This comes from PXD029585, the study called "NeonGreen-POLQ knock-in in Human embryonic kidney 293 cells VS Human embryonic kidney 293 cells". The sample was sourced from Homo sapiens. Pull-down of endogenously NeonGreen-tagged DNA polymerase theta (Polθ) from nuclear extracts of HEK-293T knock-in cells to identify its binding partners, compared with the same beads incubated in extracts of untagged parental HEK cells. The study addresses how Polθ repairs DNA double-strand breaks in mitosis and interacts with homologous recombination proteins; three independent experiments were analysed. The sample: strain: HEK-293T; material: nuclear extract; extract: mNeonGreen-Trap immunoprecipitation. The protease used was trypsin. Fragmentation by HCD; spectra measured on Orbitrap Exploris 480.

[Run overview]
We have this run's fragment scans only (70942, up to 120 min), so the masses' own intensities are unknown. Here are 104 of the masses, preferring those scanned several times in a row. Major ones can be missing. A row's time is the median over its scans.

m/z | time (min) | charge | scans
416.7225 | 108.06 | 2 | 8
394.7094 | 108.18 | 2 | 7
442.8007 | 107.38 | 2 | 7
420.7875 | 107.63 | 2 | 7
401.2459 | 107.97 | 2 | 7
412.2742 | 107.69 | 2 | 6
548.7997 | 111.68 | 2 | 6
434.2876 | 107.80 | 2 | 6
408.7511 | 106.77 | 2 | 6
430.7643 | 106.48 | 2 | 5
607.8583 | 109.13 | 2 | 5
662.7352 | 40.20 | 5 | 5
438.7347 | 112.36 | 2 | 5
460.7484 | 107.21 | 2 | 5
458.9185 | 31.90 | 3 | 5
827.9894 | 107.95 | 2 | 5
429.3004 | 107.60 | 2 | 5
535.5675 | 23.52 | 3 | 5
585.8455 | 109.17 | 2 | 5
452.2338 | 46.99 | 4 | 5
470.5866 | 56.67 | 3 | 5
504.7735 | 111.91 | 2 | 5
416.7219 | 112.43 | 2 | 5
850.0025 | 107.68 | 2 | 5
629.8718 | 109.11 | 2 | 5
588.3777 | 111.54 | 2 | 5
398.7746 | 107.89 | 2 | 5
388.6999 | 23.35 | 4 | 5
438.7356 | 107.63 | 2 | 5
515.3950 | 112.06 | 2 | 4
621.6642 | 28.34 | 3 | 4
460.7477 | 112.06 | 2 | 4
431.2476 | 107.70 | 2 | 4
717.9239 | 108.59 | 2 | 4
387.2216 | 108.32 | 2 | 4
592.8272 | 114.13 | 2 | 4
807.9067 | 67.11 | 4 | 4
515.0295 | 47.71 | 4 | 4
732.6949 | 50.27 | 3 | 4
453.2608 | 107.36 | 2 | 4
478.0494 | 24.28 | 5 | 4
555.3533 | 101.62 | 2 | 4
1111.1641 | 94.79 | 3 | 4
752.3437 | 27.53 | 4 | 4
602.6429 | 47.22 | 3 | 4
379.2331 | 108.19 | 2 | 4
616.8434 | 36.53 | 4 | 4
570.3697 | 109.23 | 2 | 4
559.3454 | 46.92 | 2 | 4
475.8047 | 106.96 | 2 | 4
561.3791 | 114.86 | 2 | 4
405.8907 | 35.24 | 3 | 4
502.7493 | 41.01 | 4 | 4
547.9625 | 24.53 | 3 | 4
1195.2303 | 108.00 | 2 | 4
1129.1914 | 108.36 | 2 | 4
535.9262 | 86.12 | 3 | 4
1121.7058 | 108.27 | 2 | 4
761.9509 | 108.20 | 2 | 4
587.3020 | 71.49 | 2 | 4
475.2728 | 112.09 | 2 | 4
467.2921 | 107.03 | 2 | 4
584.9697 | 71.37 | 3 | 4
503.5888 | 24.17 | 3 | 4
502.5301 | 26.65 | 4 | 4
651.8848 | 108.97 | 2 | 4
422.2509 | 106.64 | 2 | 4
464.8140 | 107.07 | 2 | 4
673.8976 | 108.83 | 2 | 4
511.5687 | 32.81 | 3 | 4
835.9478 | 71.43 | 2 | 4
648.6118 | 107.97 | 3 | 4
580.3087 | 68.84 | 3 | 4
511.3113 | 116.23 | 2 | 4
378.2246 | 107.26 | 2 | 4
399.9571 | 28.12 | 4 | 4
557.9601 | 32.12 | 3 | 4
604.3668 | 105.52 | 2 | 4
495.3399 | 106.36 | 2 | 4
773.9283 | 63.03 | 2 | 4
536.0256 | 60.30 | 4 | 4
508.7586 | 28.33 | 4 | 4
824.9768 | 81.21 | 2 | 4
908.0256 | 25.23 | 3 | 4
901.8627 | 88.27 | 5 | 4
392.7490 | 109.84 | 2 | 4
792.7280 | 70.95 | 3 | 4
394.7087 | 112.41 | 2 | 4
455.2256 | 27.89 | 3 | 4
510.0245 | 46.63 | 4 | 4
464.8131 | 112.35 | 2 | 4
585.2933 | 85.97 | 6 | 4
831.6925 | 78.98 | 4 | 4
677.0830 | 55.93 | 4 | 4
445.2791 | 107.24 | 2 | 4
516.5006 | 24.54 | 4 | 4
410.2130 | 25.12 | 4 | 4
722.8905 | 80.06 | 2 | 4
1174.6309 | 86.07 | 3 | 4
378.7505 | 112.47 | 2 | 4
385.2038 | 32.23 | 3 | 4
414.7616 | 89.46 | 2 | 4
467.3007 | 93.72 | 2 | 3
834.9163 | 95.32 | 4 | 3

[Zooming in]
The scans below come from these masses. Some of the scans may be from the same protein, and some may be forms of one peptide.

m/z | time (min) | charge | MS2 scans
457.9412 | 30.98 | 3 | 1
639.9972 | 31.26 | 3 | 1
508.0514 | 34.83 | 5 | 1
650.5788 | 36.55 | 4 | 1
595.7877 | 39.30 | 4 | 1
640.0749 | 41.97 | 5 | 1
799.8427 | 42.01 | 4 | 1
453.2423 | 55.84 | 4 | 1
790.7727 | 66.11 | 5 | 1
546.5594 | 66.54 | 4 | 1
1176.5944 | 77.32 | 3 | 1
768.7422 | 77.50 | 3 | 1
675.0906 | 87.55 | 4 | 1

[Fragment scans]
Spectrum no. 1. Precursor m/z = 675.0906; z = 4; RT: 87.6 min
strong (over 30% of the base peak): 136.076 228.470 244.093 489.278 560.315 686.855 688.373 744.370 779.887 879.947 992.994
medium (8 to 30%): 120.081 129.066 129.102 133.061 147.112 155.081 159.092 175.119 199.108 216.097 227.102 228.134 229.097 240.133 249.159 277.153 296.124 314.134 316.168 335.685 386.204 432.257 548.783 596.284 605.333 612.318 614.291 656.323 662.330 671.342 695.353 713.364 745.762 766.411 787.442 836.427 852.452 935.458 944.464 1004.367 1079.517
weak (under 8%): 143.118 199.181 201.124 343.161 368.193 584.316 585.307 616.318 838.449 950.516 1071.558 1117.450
Sequence: EKQPMVPESLADYITAAYVEMRR
Confidence: firm, 99%
Peak annotations: 175.119: y1 +R; 548.783: y9 2+; 686.855: y11 2+ +YI; 744.370: y12 2+ +D; 779.887: y13 2+ +A; 836.427: y14 2+ +L; 879.947: y15 2+ +S; 944.464: y16 2+ +E; 992.994: y17 2+ +P; 662.330: y17 3+; 695.353: y18 3+ +V; 386.204: b3 +EKQ; 614.291: b5 +PM; 713.364: b6 +V; 1079.517: y9-NH3; 935.458: y16-H2O 2+; 240.133: b2-H2O; 368.193: b3-H2O; 596.284: b5-H2O; 296.124: int. PES-H2O; 314.134: int. PES; 136.076: immonium Y

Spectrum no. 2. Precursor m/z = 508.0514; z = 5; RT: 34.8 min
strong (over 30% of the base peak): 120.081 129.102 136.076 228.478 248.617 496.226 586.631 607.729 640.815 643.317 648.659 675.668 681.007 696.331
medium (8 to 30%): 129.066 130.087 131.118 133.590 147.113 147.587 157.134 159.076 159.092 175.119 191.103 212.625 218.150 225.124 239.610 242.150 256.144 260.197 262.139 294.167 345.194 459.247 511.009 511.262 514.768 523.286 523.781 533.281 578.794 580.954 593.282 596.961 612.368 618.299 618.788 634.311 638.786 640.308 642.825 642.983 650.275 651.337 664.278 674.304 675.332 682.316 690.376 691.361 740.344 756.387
Sequence: RHSDPWGRQDQQQLDRPFNR
Confidence: firm, 99%
Peak annotations: 175.119: y1 +R; 533.281: y4 +PFN; 345.194: y5 2+ +R; 459.247: y7 2+ +LD; 523.286: y8 2+ +Q; 651.337: y10 2+ +QQ; 586.631: y14 3+; 648.659: y15 3+ +W; 681.007: y16 3+ +P; 294.167: b2 +RH; 147.587: b2 2+; 191.103: b3 2+ +S; 496.226: b4 +D; 248.617: b4 2+; 593.282: b5 +P; 682.316: b11 2+; 514.768: y8-NH3 2+; 578.794: y9-NH3 2+; 642.825: y10-NH3 2+; 239.610: b4-H2O 2+; 242.150: int. QL; 740.344: int. PWGRQD; 120.081: immonium F; 159.092: immonium W

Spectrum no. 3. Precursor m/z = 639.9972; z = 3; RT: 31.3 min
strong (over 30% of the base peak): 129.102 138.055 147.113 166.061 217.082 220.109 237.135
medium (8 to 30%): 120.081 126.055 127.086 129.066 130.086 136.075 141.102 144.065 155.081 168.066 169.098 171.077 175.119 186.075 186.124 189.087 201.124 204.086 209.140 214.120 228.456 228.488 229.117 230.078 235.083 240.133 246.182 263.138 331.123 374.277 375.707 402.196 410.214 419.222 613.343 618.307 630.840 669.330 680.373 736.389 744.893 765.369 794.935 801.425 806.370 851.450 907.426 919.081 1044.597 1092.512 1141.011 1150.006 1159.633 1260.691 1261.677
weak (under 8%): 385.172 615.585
Sequence: TDNVEVTDGENKEIKVK
Confidence: firm, 99%
Peak annotations: 147.113: y1 +K; 246.182: y2 +V; 374.277: y3 +K; 1044.597: y9; 1159.633: y10 +D; 1260.691: y11 +T; 630.840: y11 2+; 680.373: y12 2+ +V; 744.893: y13 2+ +E; 851.450: y15 2+ +NV; 217.082: b2 +TD; 331.123: b3 +N; 129.102: y1-H2O; 130.086: y1-NH3; 736.389: y13-NH3 2+; 189.087: a2

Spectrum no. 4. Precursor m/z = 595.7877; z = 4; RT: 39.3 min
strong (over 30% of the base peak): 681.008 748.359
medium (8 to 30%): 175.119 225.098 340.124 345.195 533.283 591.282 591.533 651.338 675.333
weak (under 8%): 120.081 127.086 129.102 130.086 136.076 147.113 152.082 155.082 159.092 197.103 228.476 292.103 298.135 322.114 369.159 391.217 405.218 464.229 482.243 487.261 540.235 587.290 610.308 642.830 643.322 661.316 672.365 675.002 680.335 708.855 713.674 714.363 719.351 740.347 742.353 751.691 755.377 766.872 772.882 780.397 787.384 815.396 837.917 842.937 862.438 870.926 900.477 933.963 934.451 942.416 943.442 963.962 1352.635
Against scan 2, this peptide measures about 156.10 Da lighter. The peaks in common include that scan's y1, y4, y5 2+, y10 2+ and y16 3+. Shifted by that mass: scan 2's b4 to 340.124 (b3 here).
Sequence: HSDPWGRQDQQQLDRPFNR
Confidence: firm, 99%
Peak annotations: 175.119: y1 +R; 533.283: y4 +PFN; 345.195: y5 2+ +R; 651.338: y10 2+; 708.855: y11 2+ +D; 772.882: y12 2+ +Q; 681.008: y16 3+; 719.351: y17 3+ +D; 748.359: y18 3+ +S; 225.098: b2 +HS; 340.124: b3 +D; 540.235: b9 2+; 787.384: y6-NH3; 642.830: y10-NH3 2+; 870.926: y14-NH3 2+; 322.114: b3-H2O; 197.103: a2; 591.282: precursor-H2O 4+; 591.533: precursor-NH3 4+; 740.347: int. PWGRQD; 120.081: immonium F; 159.092: immonium W

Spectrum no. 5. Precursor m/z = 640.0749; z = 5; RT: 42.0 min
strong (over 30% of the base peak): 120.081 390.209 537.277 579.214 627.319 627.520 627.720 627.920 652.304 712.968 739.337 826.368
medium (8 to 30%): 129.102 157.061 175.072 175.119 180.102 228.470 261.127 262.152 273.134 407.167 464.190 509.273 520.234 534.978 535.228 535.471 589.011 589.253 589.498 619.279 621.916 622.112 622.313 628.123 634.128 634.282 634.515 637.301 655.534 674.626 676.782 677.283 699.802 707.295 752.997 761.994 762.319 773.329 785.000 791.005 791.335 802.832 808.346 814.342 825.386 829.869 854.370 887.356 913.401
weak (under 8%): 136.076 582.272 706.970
Sequence: DGPHGDYRGGEGPGHDFRGGDFSSSDFQSR
Confidence: firm, 99%
Peak annotations: 175.119: y1 +R; 262.152: y2 +S; 390.209: y3 +Q; 537.277: y4 +F; 652.304: y5 +D; 739.337: y6 +S; 826.368: y7 +S; 913.401: y8 +S; 854.370: y15 2+; 407.167: b4; 464.190: b5 +G; 579.214: b6 +D; 676.782: b14 2+; 802.832: b16 2+ +HD; 674.626: b20 3+; 712.968: b21 3+ +D; 761.994: b22 3+ +F; 791.005: b23 3+ +S; 887.356: b26 3+ +SSD; 157.061: int. SS-H2O; 175.072: int. SS; 120.081: immonium F; 136.076: immonium Y; 677.283: b14 2+ isotope; 791.335: b23 3+ isotope

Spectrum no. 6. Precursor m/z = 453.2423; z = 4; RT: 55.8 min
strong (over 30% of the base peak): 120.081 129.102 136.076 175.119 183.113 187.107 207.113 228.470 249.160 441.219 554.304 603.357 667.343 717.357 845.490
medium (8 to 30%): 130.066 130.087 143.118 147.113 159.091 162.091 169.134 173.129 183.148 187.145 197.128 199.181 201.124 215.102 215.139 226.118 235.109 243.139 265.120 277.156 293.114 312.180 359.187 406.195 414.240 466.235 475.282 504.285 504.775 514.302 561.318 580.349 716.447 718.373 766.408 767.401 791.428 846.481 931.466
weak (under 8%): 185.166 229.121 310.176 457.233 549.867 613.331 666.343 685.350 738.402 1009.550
Sequence: EVVNKD(-18.01)VLDVYIEHR
Confidence: tentative, 40%
Other candidates: EVVNKDVLD(-18.01)VYIEHR (speculative, 25%); none of these (speculative, 35%)
Peak annotations for the leading candidate: 175.119: y1 +R; 312.180: y2 +H; 441.219: y3 +E; 554.304: y4 +I; 717.357: y5 +Y; 359.187: y5 2+; 931.466: y7 +DV; 466.235: y7 2+; 791.428: y13 2+; 229.121: b2 +EV; 667.343: b6; 766.408: b7 +V; 457.233: y7-H2O 2+; 310.176: b3-H2O; 277.156: b5-NH3 2+; 201.124: a2; 406.195: int. YIE; 136.076: immonium Y

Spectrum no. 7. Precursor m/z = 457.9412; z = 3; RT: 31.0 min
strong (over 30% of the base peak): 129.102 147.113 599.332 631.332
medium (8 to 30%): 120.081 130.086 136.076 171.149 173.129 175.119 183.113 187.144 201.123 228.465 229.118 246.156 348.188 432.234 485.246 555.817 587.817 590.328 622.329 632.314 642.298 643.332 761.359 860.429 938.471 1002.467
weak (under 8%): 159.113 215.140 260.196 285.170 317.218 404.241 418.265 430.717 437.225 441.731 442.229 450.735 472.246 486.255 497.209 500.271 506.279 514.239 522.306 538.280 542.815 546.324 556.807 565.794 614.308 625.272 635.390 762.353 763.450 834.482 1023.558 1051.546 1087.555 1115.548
Sequence: RQFPNKEVLIK
Confidence: firm, 99%
Peak annotations: 147.113: y1 +K; 260.196: y2 +I; 187.144: y3 2+ +L; 285.170: b2 +RQ; 432.234: b3 +F; 643.332: b5 +PN; 450.735: b7 2+ +KE; 500.271: b8 2+ +V; 556.807: b9 2+ +L; 129.102: y1-H2O; 130.086: y1-NH3; 441.731: b7-H2O 2+; 442.229: b7-NH3 2+; 404.241: a3; 120.081: immonium F
Looks chimeric with: NNREQVEVVEFHSNK [z=4] - 348.188: y3; 485.246: y4; 514.239: b4; 632.314: y5; 642.298: b5; 761.359: y6; 860.429: y7

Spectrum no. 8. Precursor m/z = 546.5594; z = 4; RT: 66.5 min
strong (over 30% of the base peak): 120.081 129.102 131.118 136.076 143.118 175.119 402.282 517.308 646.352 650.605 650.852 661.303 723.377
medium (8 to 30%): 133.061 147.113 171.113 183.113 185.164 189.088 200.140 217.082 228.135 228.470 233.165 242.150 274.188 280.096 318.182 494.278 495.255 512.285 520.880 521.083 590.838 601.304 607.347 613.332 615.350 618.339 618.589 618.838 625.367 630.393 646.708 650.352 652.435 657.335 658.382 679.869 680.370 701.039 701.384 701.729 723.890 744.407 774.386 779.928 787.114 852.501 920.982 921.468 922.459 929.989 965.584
Sequence: QVVQGLLSETYLEAHRIVK
Confidence: firm, 99%
Peak annotations: 147.113: y1 +K; 652.435: y5; 852.501: y7 +EA; 965.584: y8 +L; 615.350: y10 2+ +TY; 679.869: y11 2+ +E; 723.377: y12 2+ +S; 779.928: y13 2+ +L; 228.135: b2 +QV; 512.285: b5 +VQG; 625.367: b6 +L; 129.102: y1-H2O; 494.278: b5-H2O; 495.255: b5-NH3; 607.347: b6-H2O; 200.140: a2; 136.076: immonium Y; 680.370: y11 2+ isotope

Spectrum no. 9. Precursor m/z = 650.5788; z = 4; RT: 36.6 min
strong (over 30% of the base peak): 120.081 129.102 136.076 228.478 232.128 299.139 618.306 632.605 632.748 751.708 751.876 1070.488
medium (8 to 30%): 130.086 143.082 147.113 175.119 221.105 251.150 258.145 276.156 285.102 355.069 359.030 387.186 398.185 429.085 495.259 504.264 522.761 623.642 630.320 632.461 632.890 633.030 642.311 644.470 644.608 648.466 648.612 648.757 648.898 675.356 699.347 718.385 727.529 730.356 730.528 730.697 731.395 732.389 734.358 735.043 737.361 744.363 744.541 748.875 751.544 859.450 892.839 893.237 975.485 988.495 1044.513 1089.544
Sequence: HM(+15.99)LPGLSHNKEHLTEQINVEEK
Confidence: firm, 99%
Peak annotations: 147.113: y1 +K; 276.156: y2 +E; 504.264: y4 +VE; 618.306: y5 +N; 731.395: y6 +I; 859.450: y7 +Q; 988.495: y8 +E; 1089.544: y9 +T; 285.102: b2 +HM(+15.99); 398.185: b3 +L; 699.347: b12 2+; 623.642: b16 3+; 129.102: y1-H2O; 130.086: y1-NH3; 258.145: y2-H2O; 387.186: y3-H2O; 1044.513: y18-NH3 2+; 221.105: b2-CH4SO; 734.358: b7-H2O

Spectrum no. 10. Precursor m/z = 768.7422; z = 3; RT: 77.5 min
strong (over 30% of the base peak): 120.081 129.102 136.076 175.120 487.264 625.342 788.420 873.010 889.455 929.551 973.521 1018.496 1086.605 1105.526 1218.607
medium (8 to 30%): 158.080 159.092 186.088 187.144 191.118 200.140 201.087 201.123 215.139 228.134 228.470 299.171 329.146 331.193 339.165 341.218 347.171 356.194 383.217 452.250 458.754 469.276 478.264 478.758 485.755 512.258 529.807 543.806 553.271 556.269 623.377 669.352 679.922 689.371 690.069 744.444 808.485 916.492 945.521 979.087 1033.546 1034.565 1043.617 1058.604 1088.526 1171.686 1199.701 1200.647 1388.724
Sequence: TGFRQVVQGLLSETYLEAHR
Confidence: firm, 99%
Peak annotations: 175.120: y1 +R; 383.217: y3 +AH; 512.258: y4 +E; 625.342: y5 +L; 889.455: y7 +TY; 1018.496: y8 +E; 1105.526: y9 +S; 553.271: y9 2+; 1218.607: y10 +L; 1388.724: y12 +GL; 689.371: b6; 916.492: b8 +VQ; 458.754: b8 2+; 973.521: b9 +G; 487.264: b9 2+; 1086.605: b10 +L; 543.806: b10 2+; 1199.701: b11 +L; 478.264: b9-H2O 2+; 478.758: b9-NH3 2+; 945.521: a9; 1058.604: a10; 186.088: int. QG; 200.140: int. QV-CO; 201.087: int. EA; 201.123: int. LS; 228.134: int. QV; 299.171: int. QGL; 120.081: immonium F; 136.076: immonium Y

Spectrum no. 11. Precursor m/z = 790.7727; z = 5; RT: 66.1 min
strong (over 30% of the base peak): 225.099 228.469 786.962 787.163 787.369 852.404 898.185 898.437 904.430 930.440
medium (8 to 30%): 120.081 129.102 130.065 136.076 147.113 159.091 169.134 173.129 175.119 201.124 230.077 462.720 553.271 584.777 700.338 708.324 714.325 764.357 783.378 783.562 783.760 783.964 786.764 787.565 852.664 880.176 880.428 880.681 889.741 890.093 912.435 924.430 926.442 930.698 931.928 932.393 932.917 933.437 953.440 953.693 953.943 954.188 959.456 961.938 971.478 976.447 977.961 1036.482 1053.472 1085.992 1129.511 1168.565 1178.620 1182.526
Sequence: HSGNFPGRDSLPFDFQGHSGPPFANVEEHSFSYGAR with an M+2 precursor
Confidence: good, 85%
Other candidates: none of these (speculative, 15%)
Peak annotations: 175.119: y1 +R; 553.271: y5; 700.338: y6 +F; 787.369: y7 +S; 924.430: y8 +H; 462.720: y8 2+; 1053.472: y9 +E; 1182.526: y10 +E; 904.430: y16 2+; 976.447: y18 2+ +SG; 225.099: b2 +HS; 1168.565: b11; 584.777: b11 2+; 764.357: b14 2+ +PFD; 930.440: b17 2+ +FQG; 714.325: b20 3+ +HSG; 889.741: b25 3+; 1036.482: y19-NH3 2+; 786.764: precursor-H2O 5+; 786.962: precursor-NH3 5+; 173.129: int. SL-CO; 201.124: int. SL; 120.081: immonium F; 136.076: immonium Y; 787.163: precursor-NH3 5+ isotope

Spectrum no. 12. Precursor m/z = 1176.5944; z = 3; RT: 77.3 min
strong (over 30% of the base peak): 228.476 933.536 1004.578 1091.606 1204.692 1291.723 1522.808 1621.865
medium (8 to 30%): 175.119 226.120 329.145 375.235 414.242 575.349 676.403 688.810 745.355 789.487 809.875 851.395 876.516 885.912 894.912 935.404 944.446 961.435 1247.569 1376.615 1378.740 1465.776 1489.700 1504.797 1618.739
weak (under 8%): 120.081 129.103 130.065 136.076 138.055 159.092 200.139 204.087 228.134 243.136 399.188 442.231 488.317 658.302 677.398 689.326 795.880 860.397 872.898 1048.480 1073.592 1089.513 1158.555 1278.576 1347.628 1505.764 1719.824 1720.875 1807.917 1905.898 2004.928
Sequence: VDNISESTDKSAEIETSVVGSSSISAGSLTSLSLR with an M+1 precursor
Confidence: firm, 99%
Peak annotations: 175.119: y1 +R; 375.235: y3 +SL; 488.317: y4 +L; 575.349: y5 +S; 676.403: y6 +T; 789.487: y7 +L; 876.516: y8 +S; 933.536: y9 +G; 1004.578: y10 +A; 1091.606: y11 +S; 1204.692: y12 +I; 1291.723: y13 +S; 1378.740: y14 +S; 1465.776: y15 +S; 1522.808: y16 +G; 1621.865: y17 +V; 329.145: b3 +VDN; 442.231: b4 +I; 658.302: b6 +SE; 1089.513: b10; 1247.569: b12 +SA; 1376.615: b13 +E; 688.810: b13 2+; 1489.700: b14 +I; 745.355: b14 2+; 1618.739: b15 +E; 809.875: b15 2+; 1719.824: b16 +T; 860.397: b16 2+; 1905.898: b18 +SV; 2004.928: b19 +V; 1073.592: y11-H2O; 1504.797: y16-H2O; 1505.764: y16-NH3; 851.395: b16-H2O 2+; 894.912: b17-H2O 2+; 944.446: b18-H2O 2+; 200.139: int. NI-CO; 228.134: int. NI; 243.136: int. EI

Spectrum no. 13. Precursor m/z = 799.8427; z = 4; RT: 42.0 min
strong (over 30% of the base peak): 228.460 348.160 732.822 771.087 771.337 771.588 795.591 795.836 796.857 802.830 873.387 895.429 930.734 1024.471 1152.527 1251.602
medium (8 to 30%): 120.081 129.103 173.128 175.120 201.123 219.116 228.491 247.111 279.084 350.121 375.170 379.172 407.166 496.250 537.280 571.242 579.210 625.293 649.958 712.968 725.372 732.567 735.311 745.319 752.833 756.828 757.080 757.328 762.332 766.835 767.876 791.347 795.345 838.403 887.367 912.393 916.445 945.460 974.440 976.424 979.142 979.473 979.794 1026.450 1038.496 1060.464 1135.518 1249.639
Same neutral mass as scan 5, at another charge and at about the same time. The peaks in common include that scan's b4, b6, b16 2+, b21 3+, b26 3+, y1 and y4.
Sequence: DGPHGDYRGGEGPGHDFRGGDFSSSDFQSR
Confidence: good, 90%
Peak annotations: 175.120: y1 +R; 537.280: y4 +FQS; 1060.464: y9; 796.857: y14 2+; 873.387: y24 3+; 930.734: y26 3+ +GD; 976.424: y27 3+ +H; 732.567: y27 4+; 756.828: y28 4+ +P; 771.087: y29 4+ +G; 407.166: b4; 579.210: b6 +GD; 571.242: b11 2+; 745.319: b15 2+; 802.830: b16 2+ +D; 712.968: b21 3+; 887.367: b26 3+; 379.172: a4; 795.345: precursor-H2O 4+; 795.591: precursor-NH3 4+; 120.081: immonium F; 732.822: y27 4+ isotope; 757.080: y28 4+ isotope; 757.328: y28 4+ 2nd isotope; 771.337: y29 4+ isotope; 771.588: y29 4+ 2nd isotope; 795.836: precursor-NH3 4+ isotope

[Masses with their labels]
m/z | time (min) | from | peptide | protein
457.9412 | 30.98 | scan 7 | RQFPNKEVLIK | RBM6
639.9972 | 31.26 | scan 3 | TDNVEVTDGENKEIKVK | PHF3
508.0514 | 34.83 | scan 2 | RHSDPWGRQDQQQLDRPFNR | PHF3
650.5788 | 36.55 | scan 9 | HM(+15.99)LPGLSHNKEHLTEQINVEEK | PHF3
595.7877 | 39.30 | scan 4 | HSDPWGRQDQQQLDRPFNR | PHF3
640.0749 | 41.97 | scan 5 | DGPHGDYRGGEGPGHDFRGGDFSSSDFQSR | RBM6
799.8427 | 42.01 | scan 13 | DGPHGDYRGGEGPGHDFRGGDFSSSDFQSR | RBM6
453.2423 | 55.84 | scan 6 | EVVNKD(-18.01)VLDVYIEHR (only a guess) | MCM7, if the peptide is right
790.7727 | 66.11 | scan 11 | HSGNFPGRDSLPFDFQGHSGPPFANVEEHSFSYGAR with an M+2 precursor | RBM6
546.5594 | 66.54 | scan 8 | QVVQGLLSETYLEAHRIVK | MCM7
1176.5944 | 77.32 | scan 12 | VDNISESTDKSAEIETSVVGSSSISAGSLTSLSLR with an M+1 precursor | PHF3
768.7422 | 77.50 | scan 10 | TGFRQVVQGLLSETYLEAHR | MCM7
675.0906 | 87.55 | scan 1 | EKQPMVPESLADYITAAYVEMRR | MCM7

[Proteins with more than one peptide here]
- Scans 1, 8 and 10: 3 peptides of DNA replication licensing factor MCM7 (MCM7, P33993). These scans cover residues 283-305 and 568-590 of its 719 residues. Scan 6 may belong here too.
- Scans 2, 3, 4, 9 and 12: 5 peptides of PHD finger protein 3 (PHF3, Q92576). These scans cover residues 1510-1561, 1679-1700 and 1896-1915 of its 2039 residues.
- Scans 5, 7, 11 and 13: 3 peptides of RNA-binding protein 6 (RBM6, P78332). These scans cover residues 43-108 and 962-972 of its 1123 residues.